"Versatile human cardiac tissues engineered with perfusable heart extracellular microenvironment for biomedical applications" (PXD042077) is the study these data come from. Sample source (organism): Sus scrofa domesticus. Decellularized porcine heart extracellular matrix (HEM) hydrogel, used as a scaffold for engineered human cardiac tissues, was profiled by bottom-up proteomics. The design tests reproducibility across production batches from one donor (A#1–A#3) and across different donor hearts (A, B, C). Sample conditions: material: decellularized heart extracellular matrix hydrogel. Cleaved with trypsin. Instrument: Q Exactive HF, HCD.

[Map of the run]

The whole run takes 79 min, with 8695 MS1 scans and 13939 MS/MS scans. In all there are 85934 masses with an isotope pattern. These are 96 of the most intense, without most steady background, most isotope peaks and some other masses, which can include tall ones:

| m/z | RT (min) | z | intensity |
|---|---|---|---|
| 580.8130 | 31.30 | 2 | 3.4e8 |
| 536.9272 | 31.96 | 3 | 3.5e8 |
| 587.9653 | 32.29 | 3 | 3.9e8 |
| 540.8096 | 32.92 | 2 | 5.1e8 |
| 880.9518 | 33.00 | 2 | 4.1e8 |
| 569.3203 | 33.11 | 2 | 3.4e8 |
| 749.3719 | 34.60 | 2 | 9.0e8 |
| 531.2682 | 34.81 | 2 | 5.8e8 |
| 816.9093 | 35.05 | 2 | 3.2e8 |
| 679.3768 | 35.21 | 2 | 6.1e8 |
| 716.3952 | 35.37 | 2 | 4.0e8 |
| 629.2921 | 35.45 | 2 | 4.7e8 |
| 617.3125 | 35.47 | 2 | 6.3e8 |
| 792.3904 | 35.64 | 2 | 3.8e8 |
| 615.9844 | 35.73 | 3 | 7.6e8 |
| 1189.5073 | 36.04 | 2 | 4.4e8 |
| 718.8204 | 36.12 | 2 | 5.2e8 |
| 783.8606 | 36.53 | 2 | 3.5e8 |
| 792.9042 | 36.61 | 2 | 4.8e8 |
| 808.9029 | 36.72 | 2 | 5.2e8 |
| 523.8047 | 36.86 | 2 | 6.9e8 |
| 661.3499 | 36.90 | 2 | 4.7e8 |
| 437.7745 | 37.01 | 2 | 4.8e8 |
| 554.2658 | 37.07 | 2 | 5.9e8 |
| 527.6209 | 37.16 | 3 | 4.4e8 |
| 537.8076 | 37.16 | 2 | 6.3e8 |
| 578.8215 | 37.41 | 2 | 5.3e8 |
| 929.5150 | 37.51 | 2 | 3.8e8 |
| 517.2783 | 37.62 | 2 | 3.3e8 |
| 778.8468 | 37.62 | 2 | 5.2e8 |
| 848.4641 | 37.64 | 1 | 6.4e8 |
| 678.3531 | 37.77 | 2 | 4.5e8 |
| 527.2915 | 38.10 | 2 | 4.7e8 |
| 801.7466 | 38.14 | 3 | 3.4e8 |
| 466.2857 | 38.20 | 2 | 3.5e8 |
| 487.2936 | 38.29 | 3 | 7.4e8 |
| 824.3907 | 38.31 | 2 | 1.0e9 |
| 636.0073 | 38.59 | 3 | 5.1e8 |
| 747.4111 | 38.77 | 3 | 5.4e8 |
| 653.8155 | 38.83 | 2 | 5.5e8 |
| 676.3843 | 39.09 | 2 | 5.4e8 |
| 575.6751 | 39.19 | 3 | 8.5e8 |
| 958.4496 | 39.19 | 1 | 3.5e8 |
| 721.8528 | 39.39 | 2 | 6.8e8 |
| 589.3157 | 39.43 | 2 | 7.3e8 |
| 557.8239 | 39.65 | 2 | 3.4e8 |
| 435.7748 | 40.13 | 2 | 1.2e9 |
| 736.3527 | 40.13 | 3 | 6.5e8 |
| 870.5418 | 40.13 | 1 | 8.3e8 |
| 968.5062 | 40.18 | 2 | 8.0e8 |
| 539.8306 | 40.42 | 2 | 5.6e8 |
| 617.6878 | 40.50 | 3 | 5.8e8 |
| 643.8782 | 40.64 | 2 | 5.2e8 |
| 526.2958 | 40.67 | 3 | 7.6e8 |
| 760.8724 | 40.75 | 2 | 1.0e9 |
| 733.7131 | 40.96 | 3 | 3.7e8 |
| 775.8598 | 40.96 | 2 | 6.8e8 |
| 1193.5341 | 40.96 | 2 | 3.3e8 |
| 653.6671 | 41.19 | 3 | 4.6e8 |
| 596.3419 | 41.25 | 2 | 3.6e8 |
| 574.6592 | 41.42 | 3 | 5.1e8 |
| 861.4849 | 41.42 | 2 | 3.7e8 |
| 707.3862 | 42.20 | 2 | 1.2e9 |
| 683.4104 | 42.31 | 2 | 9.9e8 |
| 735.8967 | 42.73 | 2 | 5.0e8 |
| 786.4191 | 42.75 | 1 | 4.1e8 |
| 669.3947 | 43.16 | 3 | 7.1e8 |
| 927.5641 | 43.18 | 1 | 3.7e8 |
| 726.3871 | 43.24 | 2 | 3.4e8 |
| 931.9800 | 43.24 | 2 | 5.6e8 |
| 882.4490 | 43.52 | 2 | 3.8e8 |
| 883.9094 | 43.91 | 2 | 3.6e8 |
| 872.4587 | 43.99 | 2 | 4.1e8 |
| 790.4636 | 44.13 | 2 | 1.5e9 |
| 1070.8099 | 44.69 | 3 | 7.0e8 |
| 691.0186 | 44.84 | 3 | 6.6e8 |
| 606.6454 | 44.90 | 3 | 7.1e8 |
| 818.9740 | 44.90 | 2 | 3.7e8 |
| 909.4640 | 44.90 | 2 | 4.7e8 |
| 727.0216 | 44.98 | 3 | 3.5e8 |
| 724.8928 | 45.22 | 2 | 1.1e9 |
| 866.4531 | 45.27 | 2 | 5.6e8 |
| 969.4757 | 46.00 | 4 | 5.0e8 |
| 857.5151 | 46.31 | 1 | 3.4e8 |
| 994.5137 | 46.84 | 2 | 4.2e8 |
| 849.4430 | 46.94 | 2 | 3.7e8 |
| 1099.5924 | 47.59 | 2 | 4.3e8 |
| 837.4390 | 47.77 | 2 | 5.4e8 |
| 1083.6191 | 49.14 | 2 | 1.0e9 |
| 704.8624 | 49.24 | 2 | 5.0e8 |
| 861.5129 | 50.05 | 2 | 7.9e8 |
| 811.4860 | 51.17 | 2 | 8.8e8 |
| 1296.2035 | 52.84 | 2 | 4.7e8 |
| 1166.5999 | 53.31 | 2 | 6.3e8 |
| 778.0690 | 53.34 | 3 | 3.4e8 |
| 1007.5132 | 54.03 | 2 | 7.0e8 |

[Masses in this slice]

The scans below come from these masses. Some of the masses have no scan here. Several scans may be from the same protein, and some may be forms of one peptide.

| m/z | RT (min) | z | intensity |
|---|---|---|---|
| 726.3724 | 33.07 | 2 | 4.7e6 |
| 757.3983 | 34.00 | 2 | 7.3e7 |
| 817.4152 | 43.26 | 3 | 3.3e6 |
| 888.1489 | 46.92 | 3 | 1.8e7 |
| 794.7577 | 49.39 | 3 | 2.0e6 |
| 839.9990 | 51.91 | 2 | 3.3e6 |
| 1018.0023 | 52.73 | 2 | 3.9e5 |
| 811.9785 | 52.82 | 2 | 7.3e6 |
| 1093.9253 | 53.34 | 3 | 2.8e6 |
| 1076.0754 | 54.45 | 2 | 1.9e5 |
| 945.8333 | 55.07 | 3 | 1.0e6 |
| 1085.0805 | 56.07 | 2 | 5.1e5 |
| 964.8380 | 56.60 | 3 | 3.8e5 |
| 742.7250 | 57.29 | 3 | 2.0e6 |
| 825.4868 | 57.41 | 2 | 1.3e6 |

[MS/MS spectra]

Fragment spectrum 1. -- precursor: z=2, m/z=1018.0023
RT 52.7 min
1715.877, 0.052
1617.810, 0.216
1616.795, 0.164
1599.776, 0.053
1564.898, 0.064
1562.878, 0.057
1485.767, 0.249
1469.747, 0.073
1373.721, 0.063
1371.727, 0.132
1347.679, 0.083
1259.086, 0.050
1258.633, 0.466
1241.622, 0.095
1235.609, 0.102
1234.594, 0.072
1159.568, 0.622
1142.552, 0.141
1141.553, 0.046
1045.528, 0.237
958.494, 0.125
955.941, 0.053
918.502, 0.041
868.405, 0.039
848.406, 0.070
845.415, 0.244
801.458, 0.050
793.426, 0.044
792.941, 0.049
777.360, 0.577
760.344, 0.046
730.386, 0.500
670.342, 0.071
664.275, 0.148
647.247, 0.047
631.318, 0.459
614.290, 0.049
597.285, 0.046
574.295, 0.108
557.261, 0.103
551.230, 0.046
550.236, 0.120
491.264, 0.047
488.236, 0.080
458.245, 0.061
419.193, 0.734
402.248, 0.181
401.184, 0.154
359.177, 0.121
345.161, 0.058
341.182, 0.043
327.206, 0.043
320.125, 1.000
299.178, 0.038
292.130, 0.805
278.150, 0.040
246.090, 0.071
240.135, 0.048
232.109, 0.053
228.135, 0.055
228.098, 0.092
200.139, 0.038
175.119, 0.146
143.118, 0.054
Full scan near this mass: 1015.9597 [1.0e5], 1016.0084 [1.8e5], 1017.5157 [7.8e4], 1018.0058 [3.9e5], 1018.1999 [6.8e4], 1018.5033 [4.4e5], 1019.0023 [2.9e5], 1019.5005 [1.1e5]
Annotated peaks:
175.119,y1
402.248,y3
574.295,y5
631.318,y6
730.386,y7
845.415,y8
958.494,y9
1045.528,y10
1159.568,y11
1258.633,y12
1371.727,y13
1485.767,y14
1616.795,y15
1715.877,y16
320.125,b2
419.193,b3
550.236,b4
664.275,b5
777.360,b6
614.290,y6-NH3
1141.553,y11-H2O
1142.552,y11-NH3
1241.622,y12-NH3
1599.776,y15-NH3
401.184,b3-H2O
647.247,b5-NH3
292.130,a2
200.139,int(NL-CO)
228.135,int(NL)
246.090,int(MN)
345.161,int(VMN)
359.177,int(MNL)
458.245,int(VMNL)
1617.810,y15 13C
Likeliest peptide: [Carbamidomethyl]-DFVMNLVNSLDVGGDNIR (confidence 0.65) / D[Carbamidomethyl]FVMNLVNSLDVGGDNIR (confidence 0.05) / other (confidence 0.30)
From: Collagen alpha-3(VI) chain (COL6A3, A0A8D0XST9), if the peptide is right

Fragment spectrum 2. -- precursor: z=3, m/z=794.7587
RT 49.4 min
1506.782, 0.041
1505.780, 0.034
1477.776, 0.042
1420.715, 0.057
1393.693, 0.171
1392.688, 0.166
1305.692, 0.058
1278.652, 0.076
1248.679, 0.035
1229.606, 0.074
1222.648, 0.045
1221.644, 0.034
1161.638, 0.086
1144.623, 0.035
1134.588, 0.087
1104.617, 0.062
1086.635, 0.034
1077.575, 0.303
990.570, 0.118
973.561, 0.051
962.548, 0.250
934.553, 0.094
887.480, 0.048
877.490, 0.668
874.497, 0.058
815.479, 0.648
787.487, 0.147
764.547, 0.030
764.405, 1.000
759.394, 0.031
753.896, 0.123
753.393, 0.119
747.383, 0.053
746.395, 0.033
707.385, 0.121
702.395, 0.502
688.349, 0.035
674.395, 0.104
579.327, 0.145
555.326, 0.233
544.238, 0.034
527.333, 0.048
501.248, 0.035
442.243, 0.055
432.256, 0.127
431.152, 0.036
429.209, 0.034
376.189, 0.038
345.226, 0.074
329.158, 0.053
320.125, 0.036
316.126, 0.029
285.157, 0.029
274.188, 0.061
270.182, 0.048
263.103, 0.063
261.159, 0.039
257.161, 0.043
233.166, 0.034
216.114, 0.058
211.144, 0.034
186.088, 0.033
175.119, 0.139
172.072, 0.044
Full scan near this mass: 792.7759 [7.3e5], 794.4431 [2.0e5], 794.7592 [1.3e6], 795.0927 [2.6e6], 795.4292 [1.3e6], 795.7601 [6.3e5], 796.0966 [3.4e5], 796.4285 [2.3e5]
Annotated peaks:
175.119,y1
274.188,y2
345.226,y3
432.256,y4
579.327,y5
707.385,y6
764.405,y7
877.490,y8
990.570,y9
1104.617,y10
1161.638,y11
1248.679,y12
1305.692,y13
1420.715,y14
329.158,b2
442.243,b3
555.326,b4
702.395,b5
815.479,b6
962.548,b7
1077.575,b8
1134.588,b9
1278.652,b11
1392.688,b12
1505.780,b13
753.393,b13++
257.161,y2-NH3
746.395,y7-H2O
747.383,y7-NH3
1144.623,y11-NH3
527.333,a4
674.395,a5
787.487,a6
934.553,a7
1477.776,a13
172.072,int(GN)
186.088,int(GQ)
233.166,int(LF-CO)
261.159,int(LF)
263.103,int(FD)
285.157,int(GNL)
316.126,int(GSGN)
320.125,int(FDG)
376.189,int(LFD)
753.896,b13++ 13C
1393.693,b12 13C
1506.782,b13 13C
Likeliest peptide: [Carbamidomethyl]-RDILFLFDGSGNLLGQFSAVR (confidence 0.65) / other (confidence 0.35)
From: Collagen alpha-3(VI) chain (COL6A3, A0A8D0XST9), if the peptide is right

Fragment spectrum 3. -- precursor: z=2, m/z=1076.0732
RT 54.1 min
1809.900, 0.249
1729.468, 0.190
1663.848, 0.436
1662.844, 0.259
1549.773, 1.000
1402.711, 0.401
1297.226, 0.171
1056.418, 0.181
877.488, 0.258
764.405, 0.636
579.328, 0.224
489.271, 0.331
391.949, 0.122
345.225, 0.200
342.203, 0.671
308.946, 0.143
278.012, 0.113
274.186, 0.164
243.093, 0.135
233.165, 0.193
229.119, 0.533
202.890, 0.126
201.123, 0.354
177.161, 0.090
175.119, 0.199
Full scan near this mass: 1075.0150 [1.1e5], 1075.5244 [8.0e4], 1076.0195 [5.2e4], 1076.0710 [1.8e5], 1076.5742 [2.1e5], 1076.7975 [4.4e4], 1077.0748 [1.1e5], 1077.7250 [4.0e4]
Annotated peaks:
175.119,y1
274.186,y2
345.225,y3
579.328,y5
764.405,y7
877.488,y8
1402.711,y14
1549.773,y15
229.119,b2
342.203,b3
489.271,b4
201.123,a2
Likeliest peptide: DILFLFD[Dehydrated]GSGNLLGQFSAVR (confidence 0.75) / DILFLFDGS[Dehydrated]GNLLGQFSAVR (confidence 0.10) / other (confidence 0.15)
From: Collagen alpha-3(VI) chain (COL6A3, A0A8D0XST9)

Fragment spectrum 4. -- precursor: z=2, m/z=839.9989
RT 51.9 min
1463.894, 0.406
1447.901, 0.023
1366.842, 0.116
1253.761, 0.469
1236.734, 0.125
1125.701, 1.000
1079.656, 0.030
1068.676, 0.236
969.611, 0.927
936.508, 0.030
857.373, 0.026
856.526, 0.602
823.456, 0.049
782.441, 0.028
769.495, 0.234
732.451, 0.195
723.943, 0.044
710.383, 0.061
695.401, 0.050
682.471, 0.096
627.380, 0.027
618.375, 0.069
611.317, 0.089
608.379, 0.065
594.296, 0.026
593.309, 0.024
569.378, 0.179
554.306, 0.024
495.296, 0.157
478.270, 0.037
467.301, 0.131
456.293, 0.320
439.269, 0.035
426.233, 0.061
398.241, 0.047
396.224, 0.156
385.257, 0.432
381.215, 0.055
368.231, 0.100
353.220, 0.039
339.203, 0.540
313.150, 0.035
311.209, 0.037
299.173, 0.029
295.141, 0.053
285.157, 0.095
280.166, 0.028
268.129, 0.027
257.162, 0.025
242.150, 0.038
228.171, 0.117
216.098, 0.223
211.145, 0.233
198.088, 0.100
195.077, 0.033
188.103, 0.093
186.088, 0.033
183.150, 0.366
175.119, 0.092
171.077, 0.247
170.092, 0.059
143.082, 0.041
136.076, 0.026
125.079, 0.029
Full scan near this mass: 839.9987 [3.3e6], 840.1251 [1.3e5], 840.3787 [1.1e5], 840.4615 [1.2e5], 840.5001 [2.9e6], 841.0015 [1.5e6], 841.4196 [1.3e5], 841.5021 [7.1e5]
Annotated peaks:
175.119,y1
385.257,y3
456.293,y4
569.378,y5
769.495,y7
856.526,y8
969.611,y9
1068.676,y10
1125.701,y11
1253.761,y12
627.380,y12++
1366.842,y13
1463.894,y14
732.451,y14++
216.098,b2
313.150,b3
426.233,b4
611.317,b6
710.383,b7
368.231,y3-NH3
439.269,y4-NH3
1236.734,y12-NH3
618.375,y12-H2O++
723.943,y14-NH3++
198.088,b2-H2O
295.141,b3-H2O
593.309,b6-H2O
188.103,a2
285.157,a3
398.241,a4
183.150,int(PL-CO)
186.088,int(QG)
211.145,int(PL)
242.150,int(LQ)
299.173,int(LQG)
339.203,int(PLQ)
396.224,int(PLQG)
495.296,int(PLQGV)
608.379,int(PLQGVL)
Likeliest peptide: [Carbamidomethyl]-ASPLQGVLSSLLAPLR (confidence 0.65) / other (confidence 0.35)
From: Collagen alpha-3(VI) chain (COL6A3, A0A8D0XST9), if the peptide is right

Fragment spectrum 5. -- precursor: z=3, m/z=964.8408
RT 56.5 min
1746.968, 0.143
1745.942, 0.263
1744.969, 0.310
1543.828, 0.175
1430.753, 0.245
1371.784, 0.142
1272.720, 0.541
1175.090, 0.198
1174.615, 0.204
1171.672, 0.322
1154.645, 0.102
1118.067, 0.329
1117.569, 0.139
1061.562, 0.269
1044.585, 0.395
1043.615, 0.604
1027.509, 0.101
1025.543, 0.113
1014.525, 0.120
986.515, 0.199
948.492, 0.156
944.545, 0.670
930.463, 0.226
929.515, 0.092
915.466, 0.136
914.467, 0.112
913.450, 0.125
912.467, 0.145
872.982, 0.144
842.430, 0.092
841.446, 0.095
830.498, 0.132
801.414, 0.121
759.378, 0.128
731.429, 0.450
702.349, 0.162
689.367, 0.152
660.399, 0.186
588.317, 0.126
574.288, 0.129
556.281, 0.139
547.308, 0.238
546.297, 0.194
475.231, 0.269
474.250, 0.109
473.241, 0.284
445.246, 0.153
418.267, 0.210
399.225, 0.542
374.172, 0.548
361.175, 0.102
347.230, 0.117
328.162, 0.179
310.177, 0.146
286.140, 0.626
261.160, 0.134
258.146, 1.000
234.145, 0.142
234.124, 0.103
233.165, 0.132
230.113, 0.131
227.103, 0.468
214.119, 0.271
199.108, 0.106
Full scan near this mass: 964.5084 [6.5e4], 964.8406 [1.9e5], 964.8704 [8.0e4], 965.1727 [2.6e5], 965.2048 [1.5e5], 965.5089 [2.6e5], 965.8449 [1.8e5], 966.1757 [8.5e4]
Annotated peaks:
310.177,y2
1430.753,y12
1543.828,y13
986.515,y18++
1117.569,y20++
286.140,b2
399.225,b3
546.297,b4
258.146,a2
1118.067,y20++ 13C
Likeliest peptide: [Carbamidomethyl]-DILFLFDGSGNLLGQFSAVRDFLYK (confidence 0.30) / other (confidence 0.70)
From: Collagen alpha-3(VI) chain (COL6A3, A0A8D0XST9), if the peptide is right

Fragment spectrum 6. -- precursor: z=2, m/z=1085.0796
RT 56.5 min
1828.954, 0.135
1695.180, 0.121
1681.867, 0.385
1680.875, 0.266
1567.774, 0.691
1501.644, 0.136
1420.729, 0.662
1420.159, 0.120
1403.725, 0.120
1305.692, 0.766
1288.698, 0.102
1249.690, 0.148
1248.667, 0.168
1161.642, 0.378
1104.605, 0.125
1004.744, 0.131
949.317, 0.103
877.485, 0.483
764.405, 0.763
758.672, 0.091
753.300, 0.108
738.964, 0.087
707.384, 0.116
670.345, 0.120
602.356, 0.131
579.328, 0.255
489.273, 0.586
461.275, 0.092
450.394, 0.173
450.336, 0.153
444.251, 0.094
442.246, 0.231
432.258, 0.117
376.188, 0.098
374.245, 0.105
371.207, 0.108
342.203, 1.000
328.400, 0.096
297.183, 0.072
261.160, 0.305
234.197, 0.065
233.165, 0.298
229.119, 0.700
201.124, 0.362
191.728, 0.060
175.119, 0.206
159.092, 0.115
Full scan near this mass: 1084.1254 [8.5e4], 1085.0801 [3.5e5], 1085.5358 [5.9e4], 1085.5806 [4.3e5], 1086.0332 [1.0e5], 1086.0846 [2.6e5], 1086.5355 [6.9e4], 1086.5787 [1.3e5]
Annotated peaks:
175.119,y1
432.258,y4
579.328,y5
707.384,y6
764.405,y7
877.485,y8
1104.605,y10
1161.642,y11
1248.667,y12
1305.692,y13
1420.729,y14
1567.774,y15
1680.875,y16
229.119,b2
342.203,b3
489.273,b4
602.356,b5
201.124,a2
461.275,a4
233.165,int(LF-CO)
261.160,int(LF)
374.245,int(ILF)
376.188,int(LFD)
1681.867,y16 13C
Likeliest peptide: DILFLFDGSGNLLGQFSAVR (confidence 0.90)
From: Collagen alpha-3(VI) chain (COL6A3, A0A8D0XST9)

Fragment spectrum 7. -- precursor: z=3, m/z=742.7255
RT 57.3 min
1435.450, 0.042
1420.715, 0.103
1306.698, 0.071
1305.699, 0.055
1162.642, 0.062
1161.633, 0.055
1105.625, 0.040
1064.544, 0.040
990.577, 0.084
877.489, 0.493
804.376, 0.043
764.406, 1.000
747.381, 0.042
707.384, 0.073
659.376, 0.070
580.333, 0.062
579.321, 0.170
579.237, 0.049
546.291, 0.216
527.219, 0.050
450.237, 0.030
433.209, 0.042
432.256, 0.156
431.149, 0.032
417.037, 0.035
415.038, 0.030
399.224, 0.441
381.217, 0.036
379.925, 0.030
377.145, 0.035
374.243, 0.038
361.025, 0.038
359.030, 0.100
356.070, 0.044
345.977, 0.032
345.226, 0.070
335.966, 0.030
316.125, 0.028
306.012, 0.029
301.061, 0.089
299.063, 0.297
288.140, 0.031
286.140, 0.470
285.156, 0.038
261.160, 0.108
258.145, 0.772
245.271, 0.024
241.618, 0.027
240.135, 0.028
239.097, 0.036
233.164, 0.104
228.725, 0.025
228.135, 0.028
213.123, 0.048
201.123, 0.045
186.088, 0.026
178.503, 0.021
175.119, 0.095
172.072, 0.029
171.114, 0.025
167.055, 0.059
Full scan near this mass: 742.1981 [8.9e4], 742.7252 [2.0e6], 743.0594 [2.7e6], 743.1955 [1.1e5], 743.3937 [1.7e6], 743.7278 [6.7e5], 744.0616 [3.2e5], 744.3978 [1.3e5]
Compared with scan 6, this peptide measures about 57.01 Da heavier. The peaks in common include that scan's y4, y5, y6, y7, y8, y11, y13 and y14. Shifted by that mass: that scan's b4 to 546.291, b5 to 659.376.
Annotated peaks:
175.119,y1
345.226,y3
432.256,y4
579.321,y5
707.384,y6
764.406,y7
877.489,y8
990.577,y9
1161.633,y11
1305.699,y13
1420.715,y14
286.140,b2
399.224,b3
546.291,b4
659.376,b5
747.381,y7-NH3
381.217,b3-H2O
258.145,a2
171.114,int(LG)
172.072,int(GN)
186.088,int(GQ)
228.135,int(NL)
233.164,int(LF-CO)
261.160,int(LF)
285.156,int(GNL)
316.125,int(GSGN)
374.243,int(ILF)
433.209,int(LFDG)
1162.642,y11 13C
1306.698,y13 13C
Likeliest peptide: [Carbamidomethyl]-DILFLFDGSGNLLGQFSAVR (confidence 0.70) / other (confidence 0.30)
From: Collagen alpha-3(VI) chain (COL6A3, A0A8D0XST9), if the peptide is right

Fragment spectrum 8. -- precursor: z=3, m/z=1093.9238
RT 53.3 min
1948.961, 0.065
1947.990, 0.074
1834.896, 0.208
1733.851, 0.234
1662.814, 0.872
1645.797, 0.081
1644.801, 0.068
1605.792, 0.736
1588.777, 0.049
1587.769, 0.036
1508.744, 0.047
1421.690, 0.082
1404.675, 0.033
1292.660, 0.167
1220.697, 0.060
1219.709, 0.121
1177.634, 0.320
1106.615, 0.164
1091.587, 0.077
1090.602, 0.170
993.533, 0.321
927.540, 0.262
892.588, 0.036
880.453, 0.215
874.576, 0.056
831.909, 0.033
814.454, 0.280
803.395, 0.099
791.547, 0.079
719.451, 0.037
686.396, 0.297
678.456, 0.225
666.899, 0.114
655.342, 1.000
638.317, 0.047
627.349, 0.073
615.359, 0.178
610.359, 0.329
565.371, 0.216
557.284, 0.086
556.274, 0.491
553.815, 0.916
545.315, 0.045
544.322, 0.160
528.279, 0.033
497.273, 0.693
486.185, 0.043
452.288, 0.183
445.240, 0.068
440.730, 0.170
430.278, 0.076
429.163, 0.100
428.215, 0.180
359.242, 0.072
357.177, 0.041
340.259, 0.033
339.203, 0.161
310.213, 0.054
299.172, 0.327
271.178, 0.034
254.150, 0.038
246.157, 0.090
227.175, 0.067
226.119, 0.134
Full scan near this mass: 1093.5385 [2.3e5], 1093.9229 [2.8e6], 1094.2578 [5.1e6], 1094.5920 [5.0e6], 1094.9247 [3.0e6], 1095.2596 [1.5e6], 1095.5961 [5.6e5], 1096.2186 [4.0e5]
Annotated peaks:
246.157,y2
359.242,y3
430.278,y4
544.322,y5
615.359,y6
686.396,y7
814.454,y8
927.540,y9
1090.602,y10
1177.634,y11
1292.660,y12
1508.744,y14
1605.792,y15
803.395,y15++
1662.814,y16
831.909,y16++
1733.851,y17
1834.896,y18
1947.990,y19
299.172,b2
428.215,b3
556.274,b4
655.342,b5
880.453,b7
993.533,b8
1106.615,b9
1219.709,b10
1404.675,y13-NH3
1587.769,y15-H2O
1588.777,y15-NH3
1644.801,y16-H2O
1645.797,y16-NH3
638.317,b5-NH3
271.178,a2
528.279,a4
627.349,a5
226.119,int(PQ)
227.175,int(LL)
339.203,int(PQL)
340.259,int(LLL)
357.177,int(EQV)
429.163,int(PSED)
452.288,int(PQLL)
565.371,int(PQLLL)
678.456,int(PQLLLL)
Likeliest peptide: [Carbamidomethyl]-IQEQVPQLLLLLTAGPSEDSYLQAANALAR (confidence 0.55) / other (confidence 0.45)
From: Collagen alpha-3(VI) chain (COL6A3, A0A8D0XST9), if the peptide is right

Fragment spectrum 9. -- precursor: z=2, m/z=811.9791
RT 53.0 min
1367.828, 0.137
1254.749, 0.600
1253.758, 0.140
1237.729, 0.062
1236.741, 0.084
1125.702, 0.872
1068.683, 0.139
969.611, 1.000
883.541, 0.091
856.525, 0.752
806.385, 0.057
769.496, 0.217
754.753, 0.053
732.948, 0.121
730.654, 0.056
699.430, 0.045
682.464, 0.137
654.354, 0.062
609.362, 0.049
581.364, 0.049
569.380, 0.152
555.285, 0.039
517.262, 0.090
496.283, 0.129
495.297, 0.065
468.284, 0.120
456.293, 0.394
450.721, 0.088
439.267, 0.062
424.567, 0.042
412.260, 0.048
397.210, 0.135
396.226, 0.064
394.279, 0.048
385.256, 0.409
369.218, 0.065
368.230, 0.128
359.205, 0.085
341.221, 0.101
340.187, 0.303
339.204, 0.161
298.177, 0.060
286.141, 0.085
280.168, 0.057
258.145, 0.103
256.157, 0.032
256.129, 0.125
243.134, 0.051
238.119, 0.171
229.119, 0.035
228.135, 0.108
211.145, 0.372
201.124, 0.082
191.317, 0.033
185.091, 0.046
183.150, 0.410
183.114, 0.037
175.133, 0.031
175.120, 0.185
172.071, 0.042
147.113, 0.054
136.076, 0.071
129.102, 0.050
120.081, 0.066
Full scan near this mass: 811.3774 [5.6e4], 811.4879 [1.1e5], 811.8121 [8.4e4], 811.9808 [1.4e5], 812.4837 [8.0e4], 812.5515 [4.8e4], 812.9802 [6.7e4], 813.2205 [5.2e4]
Annotated peaks:
175.120,y1
385.256,y3
456.293,y4
569.380,y5
682.464,y6
769.496,y7
856.525,y8
969.611,y9
1068.683,y10
1125.702,y11
1254.749,y12
1367.828,y13
732.948,y14++
256.129,b3
369.218,b4
555.285,b6
654.354,b7
368.230,y3-NH3
439.267,y4-NH3
1236.741,y12-H2O
1237.729,y12-NH3
238.119,b3-H2O
228.135,a3
341.221,a4
183.114,int(LS-H2O)
183.150,int(PL-CO)
185.091,int(SP)
201.124,int(LS)
211.145,int(PL)
243.134,int(LQ[Deamidated])
280.168,int(SPL-H2O)
286.141,int(Q[Deamidated]GV)
298.177,int(SPL)
340.187,int(PLQ[Deamidated])
397.210,int(PLQ[Deamidated]G)
496.283,int(PLQ[Deamidated]GV)
609.362,int(PLQ[Deamidated]GVL)
Likeliest peptide: ASPLQ[Deamidated]GVLSSLLAPLR (confidence 0.99)
From: Collagen alpha-3(VI) chain (COL6A3, A0A8D0XST9)

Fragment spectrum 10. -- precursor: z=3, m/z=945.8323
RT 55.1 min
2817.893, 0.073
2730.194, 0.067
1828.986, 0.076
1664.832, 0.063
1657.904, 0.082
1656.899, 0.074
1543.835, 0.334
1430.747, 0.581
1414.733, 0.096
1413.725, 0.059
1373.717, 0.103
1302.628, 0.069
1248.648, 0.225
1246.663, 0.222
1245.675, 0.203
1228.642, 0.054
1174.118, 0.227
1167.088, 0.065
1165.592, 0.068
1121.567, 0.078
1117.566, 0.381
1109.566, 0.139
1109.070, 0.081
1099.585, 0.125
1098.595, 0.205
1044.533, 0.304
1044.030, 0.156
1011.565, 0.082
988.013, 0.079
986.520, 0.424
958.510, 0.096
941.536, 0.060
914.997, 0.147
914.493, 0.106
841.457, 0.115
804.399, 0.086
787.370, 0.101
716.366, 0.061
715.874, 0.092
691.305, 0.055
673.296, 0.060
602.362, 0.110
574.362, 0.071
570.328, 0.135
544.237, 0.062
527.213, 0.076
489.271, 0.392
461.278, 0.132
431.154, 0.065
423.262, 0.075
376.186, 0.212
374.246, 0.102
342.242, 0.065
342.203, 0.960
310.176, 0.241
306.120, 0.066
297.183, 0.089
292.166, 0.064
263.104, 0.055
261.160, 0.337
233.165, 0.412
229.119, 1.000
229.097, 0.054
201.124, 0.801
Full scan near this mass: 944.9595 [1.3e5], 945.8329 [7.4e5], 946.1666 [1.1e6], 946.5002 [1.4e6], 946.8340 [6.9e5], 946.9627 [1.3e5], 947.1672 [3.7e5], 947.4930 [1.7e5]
Relative to scan 6, this peptide measures about 666.33 Da heavier. Shared peaks include scan 6's b2, b3, b4 and b5. Shifted by that mass: that scan's y1 to 841.457 (y6 here), y4 to 1098.595 (y9 here), y5 to 1245.675 (y10 here), y6 to 1373.717 (y11 here), y7 to 1430.747 (y12 here).
Annotated peaks:
310.176,y2
423.262,y3
570.328,y4
841.457,y6
1011.565,y8
1098.595,y9
1245.675,y10
1373.717,y11
1430.747,y12
715.874,y12++
1543.835,y13
1656.899,y14
914.493,y16++
986.520,y18++
1044.030,y19++
1117.566,y20++
1174.118,y21++
229.119,b2
342.203,b3
489.271,b4
602.362,b5
292.166,y2-H2O
1228.642,y10-NH3
1413.725,y12-NH3
1165.592,y21-NH3++
201.124,a2
461.278,a4
574.362,a5
233.165,int(LF-CO)
261.160,int(LF)
263.104,int(FD)
374.246,int(ILF)
376.186,int(LFD)
914.997,y16++ 13C
1044.533,y19++ 13C
1414.733,y12-NH3 13C
1657.904,y14 13C
Likeliest peptide: DILFLFDGSGNLLGQFSAVRDFLYK (confidence 0.99)
From: Collagen alpha-3(VI) chain (COL6A3, A0A8D0XST9)

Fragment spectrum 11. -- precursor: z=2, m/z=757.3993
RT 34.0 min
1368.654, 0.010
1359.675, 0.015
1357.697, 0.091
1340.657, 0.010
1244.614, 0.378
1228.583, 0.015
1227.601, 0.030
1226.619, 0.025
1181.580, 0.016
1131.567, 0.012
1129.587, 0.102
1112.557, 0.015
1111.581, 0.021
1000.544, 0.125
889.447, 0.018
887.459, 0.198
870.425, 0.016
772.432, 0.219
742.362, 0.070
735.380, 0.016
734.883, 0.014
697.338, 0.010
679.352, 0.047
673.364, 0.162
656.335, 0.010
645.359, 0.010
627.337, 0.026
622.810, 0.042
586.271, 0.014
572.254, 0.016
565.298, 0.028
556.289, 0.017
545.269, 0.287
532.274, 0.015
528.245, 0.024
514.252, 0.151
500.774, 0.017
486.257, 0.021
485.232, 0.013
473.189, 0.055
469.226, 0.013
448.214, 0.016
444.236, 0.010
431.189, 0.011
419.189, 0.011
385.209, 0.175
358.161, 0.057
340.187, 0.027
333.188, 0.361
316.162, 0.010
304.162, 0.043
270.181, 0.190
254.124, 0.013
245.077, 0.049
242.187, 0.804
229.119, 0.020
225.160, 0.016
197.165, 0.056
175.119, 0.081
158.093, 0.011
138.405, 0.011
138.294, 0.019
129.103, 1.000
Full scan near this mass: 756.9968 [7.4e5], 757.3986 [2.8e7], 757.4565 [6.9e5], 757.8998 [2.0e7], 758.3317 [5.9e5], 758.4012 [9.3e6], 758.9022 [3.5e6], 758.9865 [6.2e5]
Annotated peaks:
175.119,y1
333.188,y3
448.214,y4
545.269,y5
673.364,y6
772.432,y7
887.459,y8
444.236,y8++
1000.544,y9
500.774,y9++
1129.587,y10
565.298,y10++
1244.614,y11
622.810,y11++
1357.697,y12
679.352,y12++
270.181,b2
385.209,b3
514.252,b4
627.337,b5
742.362,b6
158.093,y1-NH3
316.162,y3-NH3
431.189,y4-NH3
528.245,y5-NH3
656.335,y6-NH3
870.425,y8-NH3
1111.581,y10-H2O
1112.557,y10-NH3
556.289,y10-H2O++
129.103,a1
242.187,a2
486.257,a4
229.119,int(ID)
245.077,int(DE)
358.161,int(IDE)
473.189,int(DELD)
Likeliest peptide: [Carbamidomethyl]-VIDELDVKPDGTR (confidence 0.80) / other (confidence 0.20)
From: Collagen alpha-3(VI) chain (COL6A3, A0A8D0XST9), if the peptide is right

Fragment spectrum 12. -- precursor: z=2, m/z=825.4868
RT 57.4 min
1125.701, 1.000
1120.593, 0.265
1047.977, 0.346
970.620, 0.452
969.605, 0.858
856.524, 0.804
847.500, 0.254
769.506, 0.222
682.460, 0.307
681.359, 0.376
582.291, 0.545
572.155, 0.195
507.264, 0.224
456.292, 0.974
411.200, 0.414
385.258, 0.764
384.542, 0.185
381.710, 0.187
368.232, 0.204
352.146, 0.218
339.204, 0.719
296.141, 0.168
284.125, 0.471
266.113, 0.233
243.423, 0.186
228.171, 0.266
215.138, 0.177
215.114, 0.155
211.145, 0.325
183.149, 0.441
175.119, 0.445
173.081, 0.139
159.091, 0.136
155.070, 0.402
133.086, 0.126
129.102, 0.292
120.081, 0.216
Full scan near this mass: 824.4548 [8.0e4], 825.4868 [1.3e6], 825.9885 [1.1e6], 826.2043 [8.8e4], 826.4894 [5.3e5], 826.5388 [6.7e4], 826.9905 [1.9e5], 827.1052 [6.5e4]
Relative to scan 9, this peptide measures about 27.02 Da heavier. Recurring here: that scan's y1, y3, y4, y6, y7, y8, y9 and y11. Moved by the same mass: that scan's b6 to 582.291, b7 to 681.359.
Annotated peaks:
175.119,y1
385.258,y3
456.292,y4
682.460,y6
769.506,y7
856.524,y8
969.605,y9
1125.701,y11
284.125,b3
582.291,b6
681.359,b7
368.232,y3-NH3
266.113,b3-H2O
507.264,b5-H2O
183.149,int(PL-CO)
211.145,int(PL)
339.204,int(PLQ)
Likeliest peptide: [Formyl]-ASPLQGVLSSLLAPLR (confidence 0.75) / AS[Formyl]PLQGVLSSLLAPLR (confidence 0.15)
From: Collagen alpha-3(VI) chain (COL6A3, A0A8D0XST9)

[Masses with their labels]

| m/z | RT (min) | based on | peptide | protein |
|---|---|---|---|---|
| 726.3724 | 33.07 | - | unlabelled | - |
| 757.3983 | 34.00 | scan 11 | [Carbamidomethyl]-VIDELDVKPDGTR (uncertain) | COL6A3, if the peptide is right |
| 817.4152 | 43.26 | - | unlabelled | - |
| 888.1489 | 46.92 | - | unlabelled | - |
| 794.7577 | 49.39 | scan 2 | [Carbamidomethyl]-RDILFLFDGSGNLLGQFSAVR (uncertain) | COL6A3, if the peptide is right |
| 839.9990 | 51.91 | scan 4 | [Carbamidomethyl]-ASPLQGVLSSLLAPLR (uncertain) | COL6A3, if the peptide is right |
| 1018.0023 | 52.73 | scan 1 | [Carbamidomethyl]-DFVMNLVNSLDVGGDNIR (uncertain) | COL6A3, if the peptide is right |
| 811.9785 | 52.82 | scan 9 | ASPLQ[Deamidated]GVLSSLLAPLR | COL6A3 |
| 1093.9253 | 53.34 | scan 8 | [Carbamidomethyl]-IQEQVPQLLLLLTAGPSEDSYLQAANALAR (uncertain) | COL6A3, if the peptide is right |
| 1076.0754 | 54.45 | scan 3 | DILFLFD[Dehydrated]GSGNLLGQFSAVR (site uncertain) | COL6A3 |
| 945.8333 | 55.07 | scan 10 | DILFLFDGSGNLLGQFSAVRDFLYK | COL6A3 |
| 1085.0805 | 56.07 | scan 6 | DILFLFDGSGNLLGQFSAVR | COL6A3 |
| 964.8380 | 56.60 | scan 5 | [Carbamidomethyl]-DILFLFDGSGNLLGQFSAVRDFLYK (only a guess) | COL6A3, if the peptide is right |
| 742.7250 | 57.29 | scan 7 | [Carbamidomethyl]-DILFLFDGSGNLLGQFSAVR (uncertain) | COL6A3, if the peptide is right |
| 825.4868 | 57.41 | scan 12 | [Formyl]-ASPLQGVLSSLLAPLR (site uncertain) | COL6A3 |

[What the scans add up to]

- Scans 3, 6, 9, 10 and 12: 3 peptides of Collagen alpha-3(VI) chain (COL6A3, A0A8D0XST9). These scans cover residues 609-624 and 836-860 of its 3191 residues. Scans 1, 2, 4, 5, 7, 8 and 11 may belong here too.